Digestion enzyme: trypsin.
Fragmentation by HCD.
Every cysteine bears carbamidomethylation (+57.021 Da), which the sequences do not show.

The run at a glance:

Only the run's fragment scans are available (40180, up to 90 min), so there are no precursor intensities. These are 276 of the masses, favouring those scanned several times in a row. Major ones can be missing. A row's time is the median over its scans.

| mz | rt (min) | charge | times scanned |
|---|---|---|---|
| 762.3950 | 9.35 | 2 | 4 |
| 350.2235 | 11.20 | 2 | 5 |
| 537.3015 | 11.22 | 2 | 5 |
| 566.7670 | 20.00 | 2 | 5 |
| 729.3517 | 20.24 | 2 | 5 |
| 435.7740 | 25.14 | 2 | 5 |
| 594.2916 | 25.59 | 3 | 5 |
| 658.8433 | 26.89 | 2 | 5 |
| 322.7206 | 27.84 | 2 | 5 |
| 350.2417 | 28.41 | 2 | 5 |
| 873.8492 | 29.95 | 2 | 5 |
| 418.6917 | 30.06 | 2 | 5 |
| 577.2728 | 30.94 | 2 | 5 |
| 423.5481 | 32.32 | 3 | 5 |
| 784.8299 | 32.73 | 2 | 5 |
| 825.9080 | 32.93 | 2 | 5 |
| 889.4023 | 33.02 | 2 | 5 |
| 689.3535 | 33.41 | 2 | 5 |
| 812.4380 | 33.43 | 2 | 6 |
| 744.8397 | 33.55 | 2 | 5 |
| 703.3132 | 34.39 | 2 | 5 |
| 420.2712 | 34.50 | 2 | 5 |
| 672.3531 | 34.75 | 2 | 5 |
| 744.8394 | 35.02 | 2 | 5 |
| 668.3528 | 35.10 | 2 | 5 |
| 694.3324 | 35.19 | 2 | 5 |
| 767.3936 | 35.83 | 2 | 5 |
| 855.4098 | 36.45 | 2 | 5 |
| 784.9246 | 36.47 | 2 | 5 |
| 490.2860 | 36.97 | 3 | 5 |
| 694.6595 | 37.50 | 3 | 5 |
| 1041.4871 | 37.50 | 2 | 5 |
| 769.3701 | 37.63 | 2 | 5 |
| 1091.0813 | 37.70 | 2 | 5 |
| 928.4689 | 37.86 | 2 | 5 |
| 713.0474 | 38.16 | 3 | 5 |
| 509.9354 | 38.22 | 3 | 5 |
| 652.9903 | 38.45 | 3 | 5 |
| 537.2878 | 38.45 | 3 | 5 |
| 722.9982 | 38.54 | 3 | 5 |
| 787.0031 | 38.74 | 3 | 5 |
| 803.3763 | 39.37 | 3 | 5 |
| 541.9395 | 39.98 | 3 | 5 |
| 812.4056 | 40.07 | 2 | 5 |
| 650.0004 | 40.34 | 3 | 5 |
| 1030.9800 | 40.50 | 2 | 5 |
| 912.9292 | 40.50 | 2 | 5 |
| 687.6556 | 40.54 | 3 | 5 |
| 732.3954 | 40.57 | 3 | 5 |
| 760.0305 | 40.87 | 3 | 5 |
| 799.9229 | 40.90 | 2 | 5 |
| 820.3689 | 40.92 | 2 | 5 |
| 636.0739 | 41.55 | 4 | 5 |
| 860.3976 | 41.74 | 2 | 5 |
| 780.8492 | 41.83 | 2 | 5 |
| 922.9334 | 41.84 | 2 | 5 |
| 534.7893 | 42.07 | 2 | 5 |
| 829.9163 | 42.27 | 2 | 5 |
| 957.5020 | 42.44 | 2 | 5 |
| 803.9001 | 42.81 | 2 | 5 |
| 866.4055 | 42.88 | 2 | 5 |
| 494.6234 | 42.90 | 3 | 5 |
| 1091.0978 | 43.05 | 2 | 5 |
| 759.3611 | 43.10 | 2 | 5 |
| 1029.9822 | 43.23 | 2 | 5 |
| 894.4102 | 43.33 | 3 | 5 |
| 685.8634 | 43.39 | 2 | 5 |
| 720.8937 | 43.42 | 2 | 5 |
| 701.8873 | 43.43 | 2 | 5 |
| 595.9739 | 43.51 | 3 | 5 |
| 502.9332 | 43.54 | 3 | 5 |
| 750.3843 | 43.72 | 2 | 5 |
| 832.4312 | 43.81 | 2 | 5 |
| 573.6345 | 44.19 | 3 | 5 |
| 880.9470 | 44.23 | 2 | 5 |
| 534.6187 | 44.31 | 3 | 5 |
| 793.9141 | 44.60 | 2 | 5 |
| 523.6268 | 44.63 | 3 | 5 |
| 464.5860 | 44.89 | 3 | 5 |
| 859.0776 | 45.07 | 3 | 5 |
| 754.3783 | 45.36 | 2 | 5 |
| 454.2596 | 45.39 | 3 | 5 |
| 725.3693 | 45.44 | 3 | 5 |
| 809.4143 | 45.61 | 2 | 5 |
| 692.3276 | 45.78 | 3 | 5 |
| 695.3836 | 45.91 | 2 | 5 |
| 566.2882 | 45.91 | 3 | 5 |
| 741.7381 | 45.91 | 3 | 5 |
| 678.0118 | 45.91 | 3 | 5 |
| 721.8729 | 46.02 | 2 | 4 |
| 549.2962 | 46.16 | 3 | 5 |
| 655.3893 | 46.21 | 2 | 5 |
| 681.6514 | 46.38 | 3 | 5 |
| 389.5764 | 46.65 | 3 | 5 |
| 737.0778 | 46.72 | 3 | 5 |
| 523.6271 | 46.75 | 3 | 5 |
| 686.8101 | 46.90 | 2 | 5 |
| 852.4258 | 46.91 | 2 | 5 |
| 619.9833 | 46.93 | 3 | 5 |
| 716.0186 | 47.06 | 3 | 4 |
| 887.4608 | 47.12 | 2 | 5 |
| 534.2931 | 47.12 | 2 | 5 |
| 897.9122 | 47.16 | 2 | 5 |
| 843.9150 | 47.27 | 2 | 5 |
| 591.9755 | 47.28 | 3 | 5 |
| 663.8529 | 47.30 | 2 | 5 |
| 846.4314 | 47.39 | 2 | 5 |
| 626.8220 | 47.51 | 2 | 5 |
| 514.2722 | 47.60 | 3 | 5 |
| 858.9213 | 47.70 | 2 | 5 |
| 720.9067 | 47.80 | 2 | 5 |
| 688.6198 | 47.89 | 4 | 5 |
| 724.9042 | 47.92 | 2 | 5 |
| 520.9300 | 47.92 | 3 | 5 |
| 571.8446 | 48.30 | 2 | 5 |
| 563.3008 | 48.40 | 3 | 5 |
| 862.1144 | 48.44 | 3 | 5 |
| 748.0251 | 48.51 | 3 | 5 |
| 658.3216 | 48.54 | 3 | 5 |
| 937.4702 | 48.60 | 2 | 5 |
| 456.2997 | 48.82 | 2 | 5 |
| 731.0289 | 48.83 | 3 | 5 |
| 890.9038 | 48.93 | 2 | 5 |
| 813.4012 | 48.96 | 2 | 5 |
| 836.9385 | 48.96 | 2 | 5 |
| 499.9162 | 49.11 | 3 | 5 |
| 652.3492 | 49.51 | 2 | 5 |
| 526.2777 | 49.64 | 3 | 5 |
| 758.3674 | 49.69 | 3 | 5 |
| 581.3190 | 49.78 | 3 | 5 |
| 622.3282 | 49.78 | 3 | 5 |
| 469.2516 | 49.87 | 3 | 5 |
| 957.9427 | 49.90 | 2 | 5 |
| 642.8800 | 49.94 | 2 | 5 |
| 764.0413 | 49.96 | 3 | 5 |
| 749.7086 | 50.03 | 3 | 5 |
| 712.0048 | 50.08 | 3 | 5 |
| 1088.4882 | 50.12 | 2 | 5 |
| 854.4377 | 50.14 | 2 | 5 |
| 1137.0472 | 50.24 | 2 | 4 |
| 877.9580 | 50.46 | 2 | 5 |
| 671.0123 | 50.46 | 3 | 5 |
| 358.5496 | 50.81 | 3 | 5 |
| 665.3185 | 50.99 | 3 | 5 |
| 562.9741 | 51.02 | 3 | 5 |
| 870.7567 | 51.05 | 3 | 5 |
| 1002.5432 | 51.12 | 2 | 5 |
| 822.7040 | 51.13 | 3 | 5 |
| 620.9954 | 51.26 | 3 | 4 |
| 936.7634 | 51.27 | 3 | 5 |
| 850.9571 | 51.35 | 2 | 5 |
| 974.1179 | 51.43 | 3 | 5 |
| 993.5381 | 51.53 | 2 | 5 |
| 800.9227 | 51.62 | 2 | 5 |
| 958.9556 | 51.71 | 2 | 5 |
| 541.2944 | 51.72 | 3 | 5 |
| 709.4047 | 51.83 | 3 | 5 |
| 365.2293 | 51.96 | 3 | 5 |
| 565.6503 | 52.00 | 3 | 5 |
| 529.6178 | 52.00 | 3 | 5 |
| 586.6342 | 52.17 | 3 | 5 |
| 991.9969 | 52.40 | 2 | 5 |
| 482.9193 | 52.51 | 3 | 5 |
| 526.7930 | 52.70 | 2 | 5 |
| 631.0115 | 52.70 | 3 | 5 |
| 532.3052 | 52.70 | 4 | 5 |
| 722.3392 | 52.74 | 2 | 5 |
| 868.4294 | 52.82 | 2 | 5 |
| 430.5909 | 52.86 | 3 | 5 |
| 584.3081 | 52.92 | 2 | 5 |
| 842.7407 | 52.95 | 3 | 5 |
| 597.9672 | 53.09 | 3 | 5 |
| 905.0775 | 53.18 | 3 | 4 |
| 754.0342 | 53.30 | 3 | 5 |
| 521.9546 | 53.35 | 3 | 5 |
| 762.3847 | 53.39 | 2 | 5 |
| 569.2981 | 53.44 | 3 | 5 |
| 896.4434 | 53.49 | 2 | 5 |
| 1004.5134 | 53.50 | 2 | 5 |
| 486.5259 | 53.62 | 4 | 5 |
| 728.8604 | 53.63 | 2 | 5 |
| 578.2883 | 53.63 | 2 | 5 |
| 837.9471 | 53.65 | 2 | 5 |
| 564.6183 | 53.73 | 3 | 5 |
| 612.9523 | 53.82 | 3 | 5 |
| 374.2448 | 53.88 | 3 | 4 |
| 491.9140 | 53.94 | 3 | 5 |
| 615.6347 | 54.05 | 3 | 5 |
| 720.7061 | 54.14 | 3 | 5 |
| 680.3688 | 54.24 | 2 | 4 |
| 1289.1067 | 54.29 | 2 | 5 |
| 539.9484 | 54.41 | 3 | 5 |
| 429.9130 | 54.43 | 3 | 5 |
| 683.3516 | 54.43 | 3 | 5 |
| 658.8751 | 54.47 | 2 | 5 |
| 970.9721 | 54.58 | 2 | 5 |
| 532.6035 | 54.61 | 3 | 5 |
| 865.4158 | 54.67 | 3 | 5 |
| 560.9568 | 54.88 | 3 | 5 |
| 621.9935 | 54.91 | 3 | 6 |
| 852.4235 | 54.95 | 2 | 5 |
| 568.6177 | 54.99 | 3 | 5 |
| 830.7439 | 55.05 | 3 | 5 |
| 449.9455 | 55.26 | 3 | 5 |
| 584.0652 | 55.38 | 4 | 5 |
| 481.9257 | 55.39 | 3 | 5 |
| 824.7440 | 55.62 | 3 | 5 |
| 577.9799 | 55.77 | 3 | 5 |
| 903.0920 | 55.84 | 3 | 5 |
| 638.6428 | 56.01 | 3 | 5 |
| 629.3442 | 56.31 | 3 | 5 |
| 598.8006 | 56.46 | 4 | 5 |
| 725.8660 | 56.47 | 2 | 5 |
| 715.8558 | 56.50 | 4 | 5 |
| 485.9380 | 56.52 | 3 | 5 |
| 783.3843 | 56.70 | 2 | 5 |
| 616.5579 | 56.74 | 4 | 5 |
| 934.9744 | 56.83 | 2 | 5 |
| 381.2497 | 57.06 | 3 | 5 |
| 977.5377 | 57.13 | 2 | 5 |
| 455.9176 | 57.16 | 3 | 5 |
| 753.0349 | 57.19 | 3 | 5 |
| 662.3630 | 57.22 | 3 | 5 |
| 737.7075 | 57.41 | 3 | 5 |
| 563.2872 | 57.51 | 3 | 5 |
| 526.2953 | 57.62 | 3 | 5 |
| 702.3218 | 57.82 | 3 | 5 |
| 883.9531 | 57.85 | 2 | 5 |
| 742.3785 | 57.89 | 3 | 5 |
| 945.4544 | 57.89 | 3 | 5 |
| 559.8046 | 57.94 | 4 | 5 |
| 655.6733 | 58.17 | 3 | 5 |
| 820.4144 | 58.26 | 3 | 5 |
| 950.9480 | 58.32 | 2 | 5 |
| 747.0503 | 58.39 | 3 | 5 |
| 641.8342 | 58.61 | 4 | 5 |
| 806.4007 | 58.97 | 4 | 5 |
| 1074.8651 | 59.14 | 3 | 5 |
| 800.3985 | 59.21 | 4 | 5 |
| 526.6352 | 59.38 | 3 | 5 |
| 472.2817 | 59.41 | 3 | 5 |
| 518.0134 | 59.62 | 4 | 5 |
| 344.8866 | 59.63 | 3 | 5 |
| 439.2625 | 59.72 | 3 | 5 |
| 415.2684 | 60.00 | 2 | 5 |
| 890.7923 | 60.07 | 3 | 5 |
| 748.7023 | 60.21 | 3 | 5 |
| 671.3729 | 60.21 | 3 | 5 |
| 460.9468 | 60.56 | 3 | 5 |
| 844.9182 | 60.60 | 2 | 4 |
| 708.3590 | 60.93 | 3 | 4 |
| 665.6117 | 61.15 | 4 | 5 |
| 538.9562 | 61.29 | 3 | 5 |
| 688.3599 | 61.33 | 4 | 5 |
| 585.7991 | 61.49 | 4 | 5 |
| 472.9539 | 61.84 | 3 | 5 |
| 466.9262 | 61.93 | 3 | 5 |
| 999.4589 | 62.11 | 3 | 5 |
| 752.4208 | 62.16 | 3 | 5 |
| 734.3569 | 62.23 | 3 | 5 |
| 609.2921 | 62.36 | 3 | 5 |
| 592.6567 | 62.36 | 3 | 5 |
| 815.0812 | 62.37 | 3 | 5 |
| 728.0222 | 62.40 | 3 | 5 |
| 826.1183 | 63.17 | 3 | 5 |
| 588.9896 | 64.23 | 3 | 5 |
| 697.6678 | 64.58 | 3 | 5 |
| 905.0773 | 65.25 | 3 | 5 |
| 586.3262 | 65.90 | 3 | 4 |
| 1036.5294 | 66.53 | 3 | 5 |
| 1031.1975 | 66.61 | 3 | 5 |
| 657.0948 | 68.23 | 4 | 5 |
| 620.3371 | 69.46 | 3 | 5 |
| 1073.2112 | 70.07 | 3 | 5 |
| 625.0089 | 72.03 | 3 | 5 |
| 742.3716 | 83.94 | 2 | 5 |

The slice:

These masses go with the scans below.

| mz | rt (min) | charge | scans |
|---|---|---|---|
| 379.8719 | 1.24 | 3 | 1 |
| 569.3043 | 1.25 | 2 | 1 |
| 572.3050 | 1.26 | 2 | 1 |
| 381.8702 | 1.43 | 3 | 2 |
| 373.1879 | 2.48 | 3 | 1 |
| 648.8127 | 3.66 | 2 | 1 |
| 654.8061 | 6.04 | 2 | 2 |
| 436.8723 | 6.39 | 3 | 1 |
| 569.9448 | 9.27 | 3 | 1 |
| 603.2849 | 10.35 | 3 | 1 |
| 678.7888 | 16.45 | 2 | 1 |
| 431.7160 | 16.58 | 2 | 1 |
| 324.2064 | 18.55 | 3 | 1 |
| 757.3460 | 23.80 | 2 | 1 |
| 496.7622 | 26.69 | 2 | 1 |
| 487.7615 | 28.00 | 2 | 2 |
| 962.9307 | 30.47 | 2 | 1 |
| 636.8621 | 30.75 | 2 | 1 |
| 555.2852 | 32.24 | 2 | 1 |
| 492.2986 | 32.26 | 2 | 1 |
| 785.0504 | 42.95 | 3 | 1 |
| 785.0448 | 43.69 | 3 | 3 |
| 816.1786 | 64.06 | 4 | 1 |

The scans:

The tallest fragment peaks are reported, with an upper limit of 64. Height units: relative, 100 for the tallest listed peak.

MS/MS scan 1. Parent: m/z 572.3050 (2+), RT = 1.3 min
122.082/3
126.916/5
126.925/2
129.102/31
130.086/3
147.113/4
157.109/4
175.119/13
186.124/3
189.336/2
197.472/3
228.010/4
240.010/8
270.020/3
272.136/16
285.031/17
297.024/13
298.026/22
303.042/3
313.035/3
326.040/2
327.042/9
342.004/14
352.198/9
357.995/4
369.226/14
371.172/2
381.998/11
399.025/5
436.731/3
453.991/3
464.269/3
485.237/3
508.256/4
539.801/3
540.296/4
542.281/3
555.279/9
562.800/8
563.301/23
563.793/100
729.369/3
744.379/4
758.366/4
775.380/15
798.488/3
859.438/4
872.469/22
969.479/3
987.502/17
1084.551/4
Putative peptide: RDKFNNPPR
Reliability: very high
Runners-up: none in contention
Assignments: {"precursor-NH3²⁺": 563.793, "precursor-H2O²⁺": 563.301, "y(7)": 872.469, "y(8)": 987.502, "b(2)": 272.136, "b(6)": 775.380, "y(3)": 369.226, "y(1)": 175.119, "y(3)-NH3": 352.198, "y(6)": 744.379, "b(6)-NH3": 758.366, "y(1)-H2O": 157.109, "b(8)": 969.479}

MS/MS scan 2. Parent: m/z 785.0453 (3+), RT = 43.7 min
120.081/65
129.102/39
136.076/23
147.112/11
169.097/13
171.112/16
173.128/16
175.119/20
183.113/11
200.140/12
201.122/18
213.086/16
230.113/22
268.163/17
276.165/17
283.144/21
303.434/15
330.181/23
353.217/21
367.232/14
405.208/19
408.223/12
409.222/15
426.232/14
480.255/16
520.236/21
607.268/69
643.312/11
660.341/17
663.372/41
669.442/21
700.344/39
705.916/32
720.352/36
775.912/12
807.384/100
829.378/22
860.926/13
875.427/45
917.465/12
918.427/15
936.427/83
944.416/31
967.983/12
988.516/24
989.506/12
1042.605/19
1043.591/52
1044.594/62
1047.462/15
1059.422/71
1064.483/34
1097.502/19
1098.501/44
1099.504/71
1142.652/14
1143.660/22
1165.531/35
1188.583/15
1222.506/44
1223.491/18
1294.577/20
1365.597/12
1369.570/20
Putative peptide: AKAM(+15.99)LESQLAETQESLSDETR
Reliability: very high
Runners-up: none in contention
Assignments: {"y(7)": 807.384, "y(8)": 936.427, "y(5)": 607.268, "b(8)": 875.427, "b(13)-H2O²⁺": 700.344, "y(6)": 720.352, "y(10)": 1165.531, "y(9)": 1064.483, "b(9)": 988.516, "y(4)": 520.236, "y(11)": 1294.577, "y(1)": 175.119, "y(3)": 405.208, "b(6)": 660.341, "y(2)": 276.165, "y(8)-H2O": 918.427, "b(11)": 1188.583, "y(9)-NH3": 1047.462, "y(12)": 1365.597, "b(2)": 200.140, "b(2)-NH3": 183.113, "b(6)-NH3": 643.312}

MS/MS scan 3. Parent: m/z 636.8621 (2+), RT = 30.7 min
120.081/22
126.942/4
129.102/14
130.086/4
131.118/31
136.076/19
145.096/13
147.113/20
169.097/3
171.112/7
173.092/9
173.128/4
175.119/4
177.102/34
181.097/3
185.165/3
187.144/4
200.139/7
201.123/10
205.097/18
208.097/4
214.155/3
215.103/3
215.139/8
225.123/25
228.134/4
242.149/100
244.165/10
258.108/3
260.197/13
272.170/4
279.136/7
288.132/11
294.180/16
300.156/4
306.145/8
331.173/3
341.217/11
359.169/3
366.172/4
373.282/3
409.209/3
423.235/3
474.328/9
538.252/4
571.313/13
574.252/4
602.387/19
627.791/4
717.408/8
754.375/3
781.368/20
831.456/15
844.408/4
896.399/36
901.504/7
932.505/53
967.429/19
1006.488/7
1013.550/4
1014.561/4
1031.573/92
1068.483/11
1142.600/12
Putative peptide: IQVTNDGATILK
Reliability: very high
Runners-up: none in contention
Assignments: {"b(2)": 242.149, "y(10)": 1031.573, "y(9)": 932.505, "b(2)-NH3": 225.123, "y(1)": 147.113, "y(6)": 602.387, "y(8)": 831.456, "y(1)-H2O": 129.102, "y(2)": 260.197, "int(AT-CO)": 145.096, "y(11)-H2O²⁺": 571.313, "y(11)-NH3": 1142.600, "b(3)": 341.217, "int(VT)": 201.123, "int(AT)": 173.092, "y(4)": 474.328, "y(7)": 717.408, "int(TI)": 215.139, "int(QV-CO)": 200.139, "int(QV)": 228.134, "int(VT-CO)": 173.128, "y(1)-NH3": 130.086, "int(TI-CO)": 187.144, "a(2)": 214.155, "y(3)": 373.282}

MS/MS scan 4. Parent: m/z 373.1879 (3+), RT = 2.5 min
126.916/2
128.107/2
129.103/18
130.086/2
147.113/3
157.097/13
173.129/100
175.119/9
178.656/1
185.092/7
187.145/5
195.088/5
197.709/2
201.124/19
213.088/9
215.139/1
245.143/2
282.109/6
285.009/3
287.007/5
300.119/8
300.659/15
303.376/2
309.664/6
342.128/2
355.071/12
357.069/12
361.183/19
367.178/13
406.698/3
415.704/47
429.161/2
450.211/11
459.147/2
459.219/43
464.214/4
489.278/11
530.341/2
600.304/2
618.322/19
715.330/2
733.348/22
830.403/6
Putative peptide: SLSPDEKGER
Reliability: very high
Runners-up: none in contention
Assignments: {"a(2)": 173.129, "y(7)²⁺": 415.704, "y(8)²⁺": 459.219, "y(6)": 733.348, "y(5)": 618.322, "b(2)": 201.124, "y(3)": 361.183, "y(5)-H2O²⁺": 300.659, "y(6)²⁺": 367.178, "int(SP-CO)": 157.097, "y(8)-H2O²⁺": 450.211, "y(4)": 489.278, "int(PD)": 213.088, "y(1)": 175.119, "int(SPD)": 300.119, "int(SP)": 185.092, "int(SPD-H2O)": 282.109, "y(7)": 830.403, "y(5)²⁺": 309.664, "y(7)-H2O²⁺": 406.698, "int(SPDE)": 429.161, "int(PDE)": 342.128, "y(4)²⁺": 245.143}

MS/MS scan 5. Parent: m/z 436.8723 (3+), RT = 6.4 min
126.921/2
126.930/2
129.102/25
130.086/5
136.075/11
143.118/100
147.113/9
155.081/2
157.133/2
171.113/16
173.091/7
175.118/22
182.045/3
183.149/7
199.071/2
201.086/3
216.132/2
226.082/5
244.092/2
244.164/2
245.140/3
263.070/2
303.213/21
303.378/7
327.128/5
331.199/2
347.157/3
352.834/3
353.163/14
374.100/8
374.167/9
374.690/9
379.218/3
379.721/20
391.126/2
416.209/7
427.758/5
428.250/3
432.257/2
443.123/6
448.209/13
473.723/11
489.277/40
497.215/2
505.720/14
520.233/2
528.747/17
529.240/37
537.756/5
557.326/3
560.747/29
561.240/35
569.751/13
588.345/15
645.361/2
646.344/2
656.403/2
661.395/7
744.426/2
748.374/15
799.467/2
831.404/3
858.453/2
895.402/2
Putative peptide: GLQDM(+15.99)CVGEKR
Reliability: very high
Runners-up: none in contention
Assignments: {"a(2)": 143.118, "y(4)": 489.277, "b(5)": 561.240, "y(9)-H2O²⁺": 560.747, "y(1)": 175.118, "y(2)": 303.213, "b(2)": 171.113, "y(6)": 748.374, "y(5)": 588.345, "y(8)²⁺": 505.720, "y(7)²⁺": 448.209, "y(9)²⁺": 569.751, "y(8)-CH4SO²⁺": 473.723, "y(6)²⁺": 374.690, "y(7)-CH4SO²⁺": 416.209, "y(9)-CH4SO²⁺": 537.756, "y(4)²⁺": 245.140, "int(DM(+15.99))": 263.070, "y(3)": 432.257, "int(QD)": 244.092, "int(QDM(+15.99))": 391.126, "y(7)": 895.402, "y(8)-NH3²⁺": 497.215}

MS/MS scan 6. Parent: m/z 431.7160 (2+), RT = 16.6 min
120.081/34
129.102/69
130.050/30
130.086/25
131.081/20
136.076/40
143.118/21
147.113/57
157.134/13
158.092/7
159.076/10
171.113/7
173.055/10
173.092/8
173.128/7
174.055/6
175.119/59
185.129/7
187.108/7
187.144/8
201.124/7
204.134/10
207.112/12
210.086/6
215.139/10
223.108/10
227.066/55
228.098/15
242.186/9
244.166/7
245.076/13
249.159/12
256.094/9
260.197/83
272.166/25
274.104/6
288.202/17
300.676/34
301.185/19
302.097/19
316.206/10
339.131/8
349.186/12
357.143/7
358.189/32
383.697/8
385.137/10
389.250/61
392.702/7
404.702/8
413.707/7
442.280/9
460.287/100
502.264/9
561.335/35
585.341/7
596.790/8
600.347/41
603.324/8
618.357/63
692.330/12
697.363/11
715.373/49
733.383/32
Putative peptide: (+42.01)-SDGTATIR
Reliability: very high
Runners-up: none in contention
Assignments: {"y(4)": 460.287, "y(6)": 618.357, "y(3)": 389.250, "y(1)": 175.119, "b(2)-H2O": 227.066, "y(7)-H2O": 715.373, "y(6)-H2O": 600.347, "y(5)": 561.335, "y(6)-H2O²⁺": 300.676, "y(7)": 733.383, "y(7)-H2O²⁺": 358.189, "b(1)": 130.050, "y(5)-H2O²⁺": 272.166, "int(GT-CO)": 131.081, "b(3)": 302.097, "y(2)": 288.202, "b(2)": 245.076, "b(4)-H2O": 385.137, "int(DG)": 173.055, "int(GT)": 159.076, "int(TI)": 215.139, "y(4)-H2O": 442.280, "int(TI-CO)": 187.144, "int(TA)": 173.092, "y(1)-NH3": 158.092, "a(3)": 274.104}

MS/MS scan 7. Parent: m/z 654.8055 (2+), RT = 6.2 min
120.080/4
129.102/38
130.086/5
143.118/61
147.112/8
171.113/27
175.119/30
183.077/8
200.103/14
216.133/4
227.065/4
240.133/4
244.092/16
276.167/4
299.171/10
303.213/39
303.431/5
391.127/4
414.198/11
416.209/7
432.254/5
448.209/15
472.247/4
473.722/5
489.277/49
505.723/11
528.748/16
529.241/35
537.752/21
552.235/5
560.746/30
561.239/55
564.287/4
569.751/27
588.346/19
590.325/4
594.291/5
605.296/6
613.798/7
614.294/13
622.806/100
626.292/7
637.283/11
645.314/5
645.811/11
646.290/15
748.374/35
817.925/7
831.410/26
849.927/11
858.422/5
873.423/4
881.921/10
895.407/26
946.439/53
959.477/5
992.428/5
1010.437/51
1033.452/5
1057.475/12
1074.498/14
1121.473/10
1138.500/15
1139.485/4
The same neutral mass as scan 5, in a different charge state and at about the same time. Recurring here: that scan's y(3), y(4), y(5), y(6), y(7), y(7)²⁺, y(8)²⁺ and y(9)²⁺.
Putative peptide: GLQDM(+15.99)CVGEKR
Reliability: very high
Runners-up: none in contention
Assignments: {"precursor-CH4SO²⁺": 622.806, "a(2)": 143.118, "y(8)-CH4SO": 946.439, "y(8)": 1010.437, "y(4)": 489.277, "y(2)": 303.213, "y(6)": 748.374, "y(1)": 175.119, "y(9)-H2O²⁺": 560.746, "y(9)²⁺": 569.751, "b(2)": 171.113, "y(7)": 895.407, "y(7)-CH4SO": 831.410, "y(9)-CH4SO²⁺": 537.752, "y(5)": 588.346, "int(QD)": 244.092, "precursor-NH3²⁺": 646.290, "y(9)": 1138.500, "y(7)²⁺": 448.209, "y(9)-CH4SO": 1074.498, "b(4)": 414.198, "y(8)²⁺": 505.723, "b(3)": 299.171, "y(9)-NH3": 1121.473, "y(10)²⁺": 626.292, "y(7)-CH4SO²⁺": 416.209, "y(8)-CH4SO²⁺": 473.722, "y(10)-CH4SO²⁺": 594.291, "y(3)": 432.254, "y(8)-H2O": 992.428, "int(QDM(+15.99))": 391.127, "y(4)-NH3": 472.247}

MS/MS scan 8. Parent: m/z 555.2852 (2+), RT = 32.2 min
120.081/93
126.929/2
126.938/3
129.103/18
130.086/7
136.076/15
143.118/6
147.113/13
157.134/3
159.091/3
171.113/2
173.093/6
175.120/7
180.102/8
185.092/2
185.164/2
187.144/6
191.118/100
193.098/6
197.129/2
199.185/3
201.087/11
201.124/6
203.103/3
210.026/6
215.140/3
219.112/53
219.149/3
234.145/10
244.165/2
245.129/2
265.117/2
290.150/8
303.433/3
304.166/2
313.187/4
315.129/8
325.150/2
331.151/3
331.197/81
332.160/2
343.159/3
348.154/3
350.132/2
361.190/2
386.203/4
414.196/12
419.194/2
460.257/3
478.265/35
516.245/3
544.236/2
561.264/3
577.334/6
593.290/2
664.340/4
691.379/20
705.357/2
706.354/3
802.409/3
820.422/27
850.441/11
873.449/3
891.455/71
Putative peptide: AFAENVFPSK
Reliability: very high
Runners-up: none in contention
Assignments: {"a(2)": 191.118, "F immonium": 120.081, "y(3)": 331.197, "y(8)": 891.455, "b(2)": 219.112, "y(4)": 478.265, "y(7)": 820.422, "y(6)": 691.379, "y(1)-H2O": 129.103, "y(1)": 147.113, "int(AENV)": 414.196, "int(AE)": 201.087, "y(2)": 234.145, "int(AEN)": 315.129, "b(3)": 290.150, "y(1)-NH3": 130.086, "y(5)": 577.334, "int(AE-CO)": 173.093, "y(3)-H2O": 313.187, "int(FAE)": 348.154, "y(7)-H2O": 802.409, "y(8)-H2O": 873.449, "y(4)-H2O": 460.257, "int(ENV)": 343.159, "int(FP)": 245.129, "int(ENV-H2O)": 325.150, "int(FPS)": 332.160, "int(NVF)": 361.190, "b(4)": 419.194, "int(PS)": 185.092}

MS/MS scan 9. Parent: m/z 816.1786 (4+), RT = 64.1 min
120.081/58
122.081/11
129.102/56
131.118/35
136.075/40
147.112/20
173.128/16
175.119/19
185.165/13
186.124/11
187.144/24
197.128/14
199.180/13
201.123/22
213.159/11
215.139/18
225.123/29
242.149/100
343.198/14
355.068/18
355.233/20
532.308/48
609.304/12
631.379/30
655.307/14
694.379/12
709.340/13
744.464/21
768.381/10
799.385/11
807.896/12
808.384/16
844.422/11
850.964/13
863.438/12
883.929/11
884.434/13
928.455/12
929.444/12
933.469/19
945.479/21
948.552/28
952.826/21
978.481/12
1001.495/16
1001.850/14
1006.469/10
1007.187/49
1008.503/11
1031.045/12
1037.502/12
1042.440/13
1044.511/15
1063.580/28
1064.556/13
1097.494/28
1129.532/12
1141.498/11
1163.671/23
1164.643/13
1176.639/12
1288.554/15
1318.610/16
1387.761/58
Putative peptide: IQYGGSVNDKNAAELGKQPNIDGFLVGGASLK selected as M+1
Reliability: moderate
Runners-up: IQYGGSVNDKN(+0.98)AAELGKQPNIDGFLVGGASLK (very low)
Assignments for the leading candidate: {"b(2)": 242.149, "y(14)": 1387.761, "F immonium": 120.081, "y(1)-H2O": 129.102, "y(30)³⁺": 1007.187, "y(6)": 532.308, "Y immonium": 136.075, "y(7)": 631.379, "b(2)-NH3": 225.123, "y(11)": 1063.580, "y(10)": 948.552, "y(4)-NH3²⁺": 201.123, "y(29)³⁺": 952.826, "y(8)": 744.464, "y(1)": 147.112, "b(10)-H2O": 1044.511, "y(17)²⁺": 850.964, "int(LV-CO)": 185.165, "y(14)²⁺": 694.379, "b(18)-H2O²⁺": 928.455, "y(12)": 1176.639, "int(LV)": 213.159, "int(GK)": 186.124}

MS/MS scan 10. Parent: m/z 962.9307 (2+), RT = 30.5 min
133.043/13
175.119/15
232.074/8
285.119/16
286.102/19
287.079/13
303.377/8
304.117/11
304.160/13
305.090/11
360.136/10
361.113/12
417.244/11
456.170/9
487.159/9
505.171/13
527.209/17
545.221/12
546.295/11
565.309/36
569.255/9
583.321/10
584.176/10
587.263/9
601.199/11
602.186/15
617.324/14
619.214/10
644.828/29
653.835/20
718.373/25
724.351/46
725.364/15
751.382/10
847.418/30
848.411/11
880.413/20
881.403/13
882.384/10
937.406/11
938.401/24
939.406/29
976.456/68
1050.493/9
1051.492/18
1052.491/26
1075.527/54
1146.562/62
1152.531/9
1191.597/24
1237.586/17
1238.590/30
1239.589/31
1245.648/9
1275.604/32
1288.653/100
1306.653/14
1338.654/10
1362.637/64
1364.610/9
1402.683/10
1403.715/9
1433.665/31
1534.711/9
Putative peptide: SSESTASEAVEETAEIER
Reliability: very high
Runners-up: none in contention
Assignments: {"y(8)": 976.456, "y(12)": 1362.637, "y(10)": 1146.562, "y(9)": 1075.527, "y(11)": 1275.604, "y(13)": 1433.665, "y(7)": 847.418, "y(6)": 718.373, "b(3)-H2O": 286.102, "y(1)": 175.119, "y(5)": 617.324, "y(2)": 304.160, "b(6)-H2O": 545.221, "y(3)": 417.244, "b(3)": 304.117, "y(4)": 546.295, "y(14)": 1534.711}

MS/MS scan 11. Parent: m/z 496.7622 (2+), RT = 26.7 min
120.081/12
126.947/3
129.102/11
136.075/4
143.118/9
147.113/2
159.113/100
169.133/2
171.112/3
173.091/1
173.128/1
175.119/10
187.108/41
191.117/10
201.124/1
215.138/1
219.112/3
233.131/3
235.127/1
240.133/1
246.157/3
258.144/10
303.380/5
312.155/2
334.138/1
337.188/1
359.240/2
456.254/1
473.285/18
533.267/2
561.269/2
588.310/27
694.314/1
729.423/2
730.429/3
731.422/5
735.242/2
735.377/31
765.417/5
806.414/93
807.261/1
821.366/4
Putative peptide: SVAFDNIAR
Reliability: very high
Runners-up: none in contention
Assignments: {"a(2)": 159.113, "y(7)": 806.414, "b(2)": 187.108, "y(6)": 735.377, "y(5)": 588.310, "y(4)": 473.285, "F immonium": 120.081, "y(1)": 175.119, "int(AF-CO)": 191.117, "b(3)": 258.144, "int(VA-CO)": 143.118, "int(VA)": 171.112, "int(AF)": 219.112, "y(2)": 246.157, "y(3)": 359.240, "y(4)-NH3": 456.254, "int(AFD)": 334.138, "b(3)-H2O": 240.133}

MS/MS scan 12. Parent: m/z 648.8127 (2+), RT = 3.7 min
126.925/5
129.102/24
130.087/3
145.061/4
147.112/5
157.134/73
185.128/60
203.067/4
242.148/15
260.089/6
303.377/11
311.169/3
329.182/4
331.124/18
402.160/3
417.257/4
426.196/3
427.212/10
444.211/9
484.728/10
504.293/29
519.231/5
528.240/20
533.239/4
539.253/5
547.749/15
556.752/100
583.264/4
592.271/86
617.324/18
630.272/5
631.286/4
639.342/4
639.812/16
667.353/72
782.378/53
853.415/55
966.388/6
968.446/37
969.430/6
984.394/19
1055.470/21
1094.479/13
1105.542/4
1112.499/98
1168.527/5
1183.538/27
Putative peptide: LAGSDADYSNRK
Reliability: very high
Runners-up: none in contention
Assignments: {"y(10)²⁺": 556.752, "y(10)": 1112.499, "y(11)²⁺": 592.271, "a(2)": 157.134, "y(5)": 667.353, "b(2)": 185.128, "y(7)": 853.415, "y(6)": 782.378, "y(8)": 968.446, "y(4)": 504.293, "y(11)": 1183.538, "y(1)-H2O": 129.102, "y(9)": 1055.470, "y(9)²⁺": 528.240, "int(AGSD)": 331.124, "precursor-H2O²⁺": 639.812, "y(10)-H2O²⁺": 547.749, "b(3)": 242.148, "y(10)-H2O": 1094.479, "y(8)²⁺": 484.728, "y(7)²⁺": 427.212, "b(5)": 444.211, "int(GSD)": 260.089, "b(7)": 630.272, "y(9)-H2O²⁺": 519.231, "y(1)": 147.112, "y(11)-H2O²⁺": 583.264, "int(GS)": 145.061, "b(4)": 329.182, "y(3)": 417.257, "int(SD)": 203.067, "b(5)-H2O": 426.196, "b(4)-H2O": 311.169, "y(1)-NH3": 130.087}

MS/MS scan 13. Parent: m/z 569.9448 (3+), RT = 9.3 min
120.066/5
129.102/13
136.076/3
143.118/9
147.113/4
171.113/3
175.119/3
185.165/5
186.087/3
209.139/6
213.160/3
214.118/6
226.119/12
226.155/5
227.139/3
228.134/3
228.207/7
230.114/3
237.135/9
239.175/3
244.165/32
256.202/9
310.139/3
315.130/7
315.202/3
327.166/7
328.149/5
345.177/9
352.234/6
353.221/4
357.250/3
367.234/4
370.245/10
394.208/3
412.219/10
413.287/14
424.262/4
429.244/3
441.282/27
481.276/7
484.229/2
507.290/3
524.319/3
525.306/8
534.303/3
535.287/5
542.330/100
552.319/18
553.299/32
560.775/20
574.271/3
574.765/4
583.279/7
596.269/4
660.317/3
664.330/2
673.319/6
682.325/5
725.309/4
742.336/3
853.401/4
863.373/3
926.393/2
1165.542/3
Putative peptide: HVETEEKNPTPTPQT
Reliability: very high
Runners-up: none in contention
Assignments: {"b(2)": 237.135, "y(3)": 345.177, "b(10)²⁺": 583.279, "y(3)-H2O": 327.166, "b(12)-H2O²⁺": 673.319, "a(2)": 209.139, "y(3)-NH3": 328.149, "b(12)²⁺": 682.325, "y(1)": 120.066, "b(10)-NH3²⁺": 574.765, "b(6)": 725.309, "b(5)": 596.269, "b(7)": 853.401, "y(2)-H2O": 230.114, "b(10)-H2O²⁺": 574.271, "b(10)": 1165.542, "b(8)²⁺": 484.229}

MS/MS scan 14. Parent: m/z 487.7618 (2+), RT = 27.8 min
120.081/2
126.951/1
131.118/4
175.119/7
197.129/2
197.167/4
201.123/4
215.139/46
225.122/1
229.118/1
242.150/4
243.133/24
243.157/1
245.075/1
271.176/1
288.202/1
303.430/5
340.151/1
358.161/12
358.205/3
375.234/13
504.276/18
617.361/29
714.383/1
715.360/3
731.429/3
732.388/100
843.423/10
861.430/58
Putative peptide: IEDLESLR
Reliability: very high
Runners-up: none in contention
Assignments: {"y(6)": 732.388, "y(7)": 861.430, "a(2)": 215.139, "y(5)": 617.361, "b(2)": 243.133, "y(4)": 504.276, "y(3)": 375.234, "b(3)": 358.161, "y(7)-H2O": 843.423, "y(1)": 175.119, "int(SL)": 201.123, "y(6)-NH3": 715.360, "y(3)-NH3": 358.205, "b(2)-H2O": 225.122, "b(3)-H2O": 340.151, "int(DL)": 229.118, "int(ED)": 245.075, "y(6)-H2O": 714.383, "y(2)": 288.202, "y(2)-NH3": 271.176}

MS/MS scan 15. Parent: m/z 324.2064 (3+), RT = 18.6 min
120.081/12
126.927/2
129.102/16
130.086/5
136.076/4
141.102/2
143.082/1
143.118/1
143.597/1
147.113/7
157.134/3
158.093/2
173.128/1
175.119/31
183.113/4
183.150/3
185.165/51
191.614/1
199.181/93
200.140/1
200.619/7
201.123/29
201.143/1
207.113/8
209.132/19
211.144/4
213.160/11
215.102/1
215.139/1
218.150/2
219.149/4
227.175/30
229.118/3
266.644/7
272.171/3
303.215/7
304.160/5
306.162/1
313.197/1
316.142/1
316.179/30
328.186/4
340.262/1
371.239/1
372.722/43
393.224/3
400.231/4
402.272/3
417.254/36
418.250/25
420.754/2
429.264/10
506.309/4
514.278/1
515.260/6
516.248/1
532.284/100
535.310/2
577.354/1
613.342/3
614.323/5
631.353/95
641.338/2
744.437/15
Putative peptide: LLLVDNKR
Reliability: very high
Runners-up: none in contention
Assignments: {"y(4)": 532.284, "y(5)": 631.353, "a(2)": 199.181, "int(LV-CO)": 185.165, "y(6)²⁺": 372.722, "y(3)": 417.254, "y(1)": 175.119, "b(2)": 227.175, "y(5)²⁺": 316.179, "y(3)²⁺": 209.132, "y(6)": 744.437, "int(LV)": 213.160, "y(7)²⁺": 429.264, "y(3)-NH3²⁺": 200.619, "y(2)": 303.215, "y(4)²⁺": 266.644, "y(4)-NH3": 515.260, "y(5)-NH3": 614.323, "int(LVD)": 328.186, "y(3)-NH3": 400.231, "y(5)-H2O": 613.342, "y(1)-NH3": 158.093, "y(7)-NH3²⁺": 420.754, "y(4)-H2O": 514.278, "b(3)": 340.262, "int(VD)": 215.102, "y(2)-NH3²⁺": 143.597}

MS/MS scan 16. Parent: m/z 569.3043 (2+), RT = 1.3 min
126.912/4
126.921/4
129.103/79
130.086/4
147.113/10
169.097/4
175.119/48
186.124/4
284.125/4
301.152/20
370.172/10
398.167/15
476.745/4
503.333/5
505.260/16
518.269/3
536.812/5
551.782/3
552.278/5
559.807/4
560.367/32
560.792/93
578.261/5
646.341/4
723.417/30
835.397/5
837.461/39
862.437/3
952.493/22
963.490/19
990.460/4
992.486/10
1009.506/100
Putative peptide: KGDNYGSLKR
Reliability: very high
Runners-up: none in contention
Assignments: {"y(9)": 1009.506, "precursor-NH3²⁺": 560.792, "y(1)": 175.119, "y(7)": 837.461, "y(6)": 723.417, "y(8)": 952.493, "b(3)": 301.152, "b(9)": 963.490, "y(9)²⁺": 505.260, "b(4)-NH3": 398.167, "y(9)-NH3": 992.486, "y(4)": 503.333, "b(8)": 835.397, "b(5)": 578.261, "b(2)": 186.124, "b(2)-NH3": 169.097, "y(8)²⁺": 476.745, "b(3)-NH3": 284.125}

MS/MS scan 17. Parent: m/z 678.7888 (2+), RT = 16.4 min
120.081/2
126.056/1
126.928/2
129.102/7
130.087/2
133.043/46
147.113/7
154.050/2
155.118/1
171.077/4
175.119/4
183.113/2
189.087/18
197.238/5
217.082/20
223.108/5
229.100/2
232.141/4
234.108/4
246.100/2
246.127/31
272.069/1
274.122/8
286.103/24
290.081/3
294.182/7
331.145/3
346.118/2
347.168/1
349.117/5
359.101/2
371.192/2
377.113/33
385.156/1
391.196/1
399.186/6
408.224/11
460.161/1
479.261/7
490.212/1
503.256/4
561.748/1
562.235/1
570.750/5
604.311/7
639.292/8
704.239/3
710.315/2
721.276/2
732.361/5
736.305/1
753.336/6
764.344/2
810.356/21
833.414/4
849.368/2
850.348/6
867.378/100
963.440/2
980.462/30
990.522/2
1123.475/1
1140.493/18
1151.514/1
Putative peptide: SECLGGNCANFK
Reliability: very high
Runners-up: none in contention
Assignments: {"y(8)": 867.378, "C(cam) immonium": 133.043, "b(3)": 377.113, "int(CL-CO)": 246.127, "y(9)": 980.462, "y(7)": 810.356, "b(2)": 217.082, "a(2)": 189.087, "y(10)": 1140.493, "y(3)": 408.224, "y(5)": 639.292, "int(CL)": 274.122, "y(1)": 147.113, "y(4)": 479.261, "y(2)": 294.182, "y(1)-H2O": 129.102, "y(8)-NH3": 850.348, "y(6)": 753.336, "y(10)²⁺": 570.750, "a(3)": 349.117, "int(CLG)": 331.145, "int(EC)": 290.081, "y(1)-NH3": 130.087, "F immonium": 120.081, "b(3)-H2O": 359.101, "y(9)-NH3": 963.440, "int(NCA)": 346.118, "y(3)-NH3": 391.196, "y(10)-NH3²⁺": 562.235, "int(EC-H2O)": 272.069, "y(6)-NH3": 736.305, "y(10)-NH3": 1123.475, "int(NCAN)": 460.161}

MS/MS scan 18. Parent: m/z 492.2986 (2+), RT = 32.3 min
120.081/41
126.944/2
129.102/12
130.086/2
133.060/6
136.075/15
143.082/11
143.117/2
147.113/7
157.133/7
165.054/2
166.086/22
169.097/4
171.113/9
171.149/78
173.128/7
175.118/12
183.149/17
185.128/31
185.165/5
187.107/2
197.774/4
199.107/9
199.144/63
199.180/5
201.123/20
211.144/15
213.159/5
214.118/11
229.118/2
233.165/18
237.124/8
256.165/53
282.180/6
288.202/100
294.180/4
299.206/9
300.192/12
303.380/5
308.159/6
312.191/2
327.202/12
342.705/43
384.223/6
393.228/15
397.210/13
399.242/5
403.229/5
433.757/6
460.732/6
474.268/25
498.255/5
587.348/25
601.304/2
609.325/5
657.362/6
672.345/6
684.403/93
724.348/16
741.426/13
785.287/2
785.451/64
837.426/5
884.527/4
Putative peptide: VVTPIADIR
Reliability: very high
Runners-up: none in contention
Assignments: {"y(2)": 288.202, "y(6)": 684.403, "a(2)": 171.149, "y(7)": 785.451, "b(2)": 199.144, "y(6)²⁺": 342.705, "int(IA)": 185.128, "y(4)": 474.268, "y(5)": 587.348, "int(VT)": 201.123, "int(PI-CO)": 183.149, "int(PI)": 211.144, "y(7)²⁺": 393.228, "int(PIAD)": 397.210, "y(1)": 175.118, "b(3)": 300.192, "int(TP)": 199.107, "int(TP-CO)": 171.113, "int(VT-CO)": 173.128, "int(IA-CO)": 157.133, "y(7)-H2O²⁺": 384.223, "y(8)-H2O²⁺": 433.757, "b(3)-H2O": 282.180, "y(3)": 403.229, "y(8)": 884.527, "y(5)²⁺": 294.180, "int(DI)": 229.118, "int(TPI)": 312.191}

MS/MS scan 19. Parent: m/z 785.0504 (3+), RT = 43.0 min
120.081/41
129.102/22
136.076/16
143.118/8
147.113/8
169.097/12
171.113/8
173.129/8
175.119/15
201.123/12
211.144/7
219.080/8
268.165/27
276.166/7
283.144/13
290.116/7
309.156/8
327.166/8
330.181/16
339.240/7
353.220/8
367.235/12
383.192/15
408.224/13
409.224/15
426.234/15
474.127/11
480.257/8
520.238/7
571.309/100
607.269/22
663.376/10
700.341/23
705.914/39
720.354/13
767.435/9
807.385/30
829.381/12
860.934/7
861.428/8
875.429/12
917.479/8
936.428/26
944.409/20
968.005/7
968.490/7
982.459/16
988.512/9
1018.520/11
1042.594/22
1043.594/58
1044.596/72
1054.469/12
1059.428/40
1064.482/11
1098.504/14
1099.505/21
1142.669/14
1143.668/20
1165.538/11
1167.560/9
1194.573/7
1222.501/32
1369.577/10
The same precursor as scan 2. The peaks in common include scan 2's y(2), y(4), y(5), y(6), y(7), y(8), y(9) and y(10).
Putative peptide: AKAM(+15.99)LESQLAETQESLSDETR
Reliability: high
Runners-up: none in contention
Assignments: {"y(7)": 807.385, "y(8)": 936.428, "y(5)": 607.269, "y(1)": 175.119, "y(6)": 720.354, "b(8)": 875.429, "y(10)": 1165.538, "y(9)": 1064.482, "b(9)": 988.512, "y(2)": 276.166, "y(4)": 520.238}

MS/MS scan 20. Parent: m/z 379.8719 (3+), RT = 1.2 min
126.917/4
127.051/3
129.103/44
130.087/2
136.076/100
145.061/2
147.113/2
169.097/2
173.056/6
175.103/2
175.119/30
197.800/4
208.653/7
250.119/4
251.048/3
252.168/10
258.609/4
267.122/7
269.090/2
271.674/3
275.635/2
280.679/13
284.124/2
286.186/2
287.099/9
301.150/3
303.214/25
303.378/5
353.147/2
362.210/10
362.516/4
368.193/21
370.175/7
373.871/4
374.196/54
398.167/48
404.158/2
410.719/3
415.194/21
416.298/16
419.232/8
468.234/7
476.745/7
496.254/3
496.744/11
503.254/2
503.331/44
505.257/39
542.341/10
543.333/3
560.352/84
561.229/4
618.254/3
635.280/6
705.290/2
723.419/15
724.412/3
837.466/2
The same neutral mass as scan 16, at another charge and at about the same time. Recurring here: scan 16's b(3), y(1), y(4), y(6), y(7), y(8)²⁺ and y(9)²⁺.
Putative peptide: KGDNYGSLKR
Reliability: very high
Runners-up: none in contention
Assignments: {"Y immonium": 136.076, "y(5)": 560.352, "precursor-NH3³⁺": 374.196, "b(4)-NH3": 398.167, "y(4)": 503.331, "y(9)²⁺": 505.257, "y(1)": 175.119, "y(2)": 303.214, "b(4)": 415.194, "y(3)": 416.298, "y(6)": 723.419, "y(5)²⁺": 280.679, "y(9)-NH3²⁺": 496.744, "y(6)²⁺": 362.210, "y(4)²⁺": 252.168, "y(5)-H2O": 542.341, "int(GDN)": 287.099, "y(7)²⁺": 419.232, "y(8)²⁺": 476.745, "y(3)²⁺": 208.653, "y(8)-NH3²⁺": 468.234, "int(GD)": 173.056, "b(6)": 635.280, "precursor-H2O³⁺": 373.871, "b(5)-NH3": 561.229, "y(9)-H2O²⁺": 496.254, "int(GS-H2O)": 127.051, "y(5)-H2O²⁺": 271.674, "b(3)": 301.150, "y(7)-NH3²⁺": 410.719, "b(6)-NH3": 618.254, "y(7)": 837.466, "b(3)-NH3": 284.124, "y(2)-NH3": 286.186, "b(2)-NH3": 169.097, "b(7)-NH3": 705.290, "b(7)-NH3²⁺": 353.147, "int(GS)": 145.061}

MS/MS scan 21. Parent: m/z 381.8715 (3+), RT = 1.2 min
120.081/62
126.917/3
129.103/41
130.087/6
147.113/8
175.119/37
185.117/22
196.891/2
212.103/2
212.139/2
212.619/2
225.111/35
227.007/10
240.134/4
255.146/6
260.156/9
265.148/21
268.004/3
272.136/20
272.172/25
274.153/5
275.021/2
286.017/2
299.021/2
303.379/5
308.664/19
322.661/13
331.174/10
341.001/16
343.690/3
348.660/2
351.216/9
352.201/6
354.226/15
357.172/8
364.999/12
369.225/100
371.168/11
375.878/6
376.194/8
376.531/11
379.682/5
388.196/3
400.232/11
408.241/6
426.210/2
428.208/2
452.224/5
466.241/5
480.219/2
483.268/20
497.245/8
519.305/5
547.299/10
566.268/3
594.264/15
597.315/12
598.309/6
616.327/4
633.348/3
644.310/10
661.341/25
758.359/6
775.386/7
The same neutral mass as scan 1, in a different charge state and at about the same time. Recurring here: that scan's b(2), b(6), y(1) and y(3).
Putative peptide: RDKFNNPPR
Reliability: very high
Runners-up: none in contention
Assignments: {"y(3)": 369.225, "F immonium": 120.081, "y(1)": 175.119, "y(2)": 272.172, "b(5)": 661.341, "y(3)²⁺": 185.117, "b(4)-H2O²⁺": 265.148, "b(2)": 272.136, "y(4)": 483.268, "b(5)-NH3²⁺": 322.661, "y(5)": 597.315, "precursor-NH3³⁺ iso1": 376.531, "b(3)": 400.232, "b(5)²⁺": 331.174, "b(5)-NH3": 644.310, "b(4)": 547.299, "y(3)-H2O": 351.216, "precursor-NH3³⁺": 376.194, "b(6)": 775.386, "y(2)-NH3": 255.146, "y(3)-NH3": 352.201, "b(6)-NH3": 758.359, "b(4)²⁺": 274.153, "a(4)": 519.305, "b(6)-NH3²⁺": 379.682, "y(4)-NH3": 466.241, "a(5)": 633.348, "b(6)²⁺": 388.196, "b(7)-NH3²⁺": 428.208, "int(NP)": 212.103}

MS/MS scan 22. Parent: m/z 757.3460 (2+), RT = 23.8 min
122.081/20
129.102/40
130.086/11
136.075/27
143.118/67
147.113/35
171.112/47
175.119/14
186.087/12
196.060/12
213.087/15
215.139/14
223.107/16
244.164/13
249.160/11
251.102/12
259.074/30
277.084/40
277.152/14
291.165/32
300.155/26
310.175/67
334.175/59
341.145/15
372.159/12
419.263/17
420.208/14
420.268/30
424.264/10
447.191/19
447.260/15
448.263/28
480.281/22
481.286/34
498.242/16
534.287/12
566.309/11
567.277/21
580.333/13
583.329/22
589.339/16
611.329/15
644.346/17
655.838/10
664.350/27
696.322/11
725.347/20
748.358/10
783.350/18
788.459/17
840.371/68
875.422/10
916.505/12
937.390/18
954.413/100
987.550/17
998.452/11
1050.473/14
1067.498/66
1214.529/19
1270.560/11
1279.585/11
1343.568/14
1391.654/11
Putative peptide: AVEM(+15.99)LNGSEFEGSK
Reliability: very high
Runners-up: none in contention
Assignments: {"y(9)": 954.413, "y(8)": 840.371, "a(2)": 143.118, "y(10)": 1067.498, "b(2)": 171.112, "int(EM(+15.99))": 277.084, "y(1)-H2O": 129.102, "y(1)": 147.113, "y(3)": 291.165, "int(EM(+15.99)-H2O)": 259.074, "b(3)": 300.155, "y(5)": 567.277, "precursor-CH4SO²⁺": 725.347, "b(4)": 447.191, "y(11)": 1214.529, "y(9)-NH3": 937.390, "y(7)": 783.350, "y(12)": 1343.568, "y(4)": 420.208, "y(10)-NH3": 1050.473, "y(1)-NH3": 130.086, "y(12)-CH4SO": 1279.585, "y(6)": 696.322}

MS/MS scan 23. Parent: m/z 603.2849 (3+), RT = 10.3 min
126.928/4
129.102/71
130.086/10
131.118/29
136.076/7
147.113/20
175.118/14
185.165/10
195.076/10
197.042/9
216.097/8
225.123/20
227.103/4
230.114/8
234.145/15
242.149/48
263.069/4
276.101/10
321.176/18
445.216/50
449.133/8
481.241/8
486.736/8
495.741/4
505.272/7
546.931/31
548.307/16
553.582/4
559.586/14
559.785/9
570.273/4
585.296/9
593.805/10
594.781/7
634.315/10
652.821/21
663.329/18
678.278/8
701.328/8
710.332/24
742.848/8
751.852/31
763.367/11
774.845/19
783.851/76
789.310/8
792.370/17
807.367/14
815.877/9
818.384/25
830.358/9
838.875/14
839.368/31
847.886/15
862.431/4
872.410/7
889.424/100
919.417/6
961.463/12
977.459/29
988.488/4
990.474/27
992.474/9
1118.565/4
Putative peptide: IQM(+15.99)DGEKTPEDNLSSK
Reliability: very high
Runners-up: none in contention
Assignments: {"y(8)": 889.424, "y(14)²⁺": 783.851, "y(1)-H2O": 129.102, "y(8)²⁺": 445.216, "b(2)": 242.149, "y(14)-CH4SO²⁺": 751.852, "y(15)-NH3²⁺": 839.368, "y(9)": 990.474, "y(13)²⁺": 710.332, "y(12)²⁺": 652.821, "b(2)-NH3": 225.123, "y(1)": 147.113, "y(14)-H2O²⁺": 774.845, "y(6)": 663.329, "y(3)": 321.176, "y(7)": 792.370, "y(5)": 548.307, "y(15)²⁺": 847.886, "y(2)": 234.145, "y(15)-H2O²⁺": 838.875, "int(QM(+15.99))": 276.101, "y(1)-NH3": 130.086, "y(15)-CH4SO²⁺": 815.877, "y(10)²⁺": 559.785, "int(M(+15.99)DGE)": 449.133, "y(9)-H2O²⁺": 486.736, "y(13)-H2O²⁺": 701.328, "b(8)": 919.417, "y(9)²⁺": 495.741, "int(M(+15.99)D)": 263.069, "int(PE)": 227.103, "y(10)": 1118.565}

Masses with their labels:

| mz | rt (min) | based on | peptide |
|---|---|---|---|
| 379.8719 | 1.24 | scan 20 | KGDNYGSLKR |
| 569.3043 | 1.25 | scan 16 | KGDNYGSLKR |
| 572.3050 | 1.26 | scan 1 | RDKFNNPPR |
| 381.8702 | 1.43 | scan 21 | RDKFNNPPR |
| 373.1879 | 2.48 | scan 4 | SLSPDEKGER |
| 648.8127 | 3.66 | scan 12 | LAGSDADYSNRK |
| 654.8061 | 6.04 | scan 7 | GLQDM(+15.99)CVGEKR |
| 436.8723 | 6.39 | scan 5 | GLQDM(+15.99)CVGEKR |
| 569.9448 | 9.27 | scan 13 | HVETEEKNPTPTPQT |
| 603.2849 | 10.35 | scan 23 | IQM(+15.99)DGEKTPEDNLSSK |
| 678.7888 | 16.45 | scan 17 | SECLGGNCANFK |
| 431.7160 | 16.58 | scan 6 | (+42.01)-SDGTATIR |
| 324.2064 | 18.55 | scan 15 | LLLVDNKR |
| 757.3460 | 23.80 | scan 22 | AVEM(+15.99)LNGSEFEGSK |
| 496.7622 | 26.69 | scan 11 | SVAFDNIAR |
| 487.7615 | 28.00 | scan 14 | IEDLESLR |
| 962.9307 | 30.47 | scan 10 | SSESTASEAVEETAEIER |
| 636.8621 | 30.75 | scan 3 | IQVTNDGATILK |
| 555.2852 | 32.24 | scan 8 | AFAENVFPSK |
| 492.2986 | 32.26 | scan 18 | VVTPIADIR |
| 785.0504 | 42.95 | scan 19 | AKAM(+15.99)LESQLAETQESLSDETR |
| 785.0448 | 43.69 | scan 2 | AKAM(+15.99)LESQLAETQESLSDETR |
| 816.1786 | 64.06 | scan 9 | IQYGGSVNDKNAAELGKQPNIDGFLVGGASLK selected as M+1 (modification uncertain) |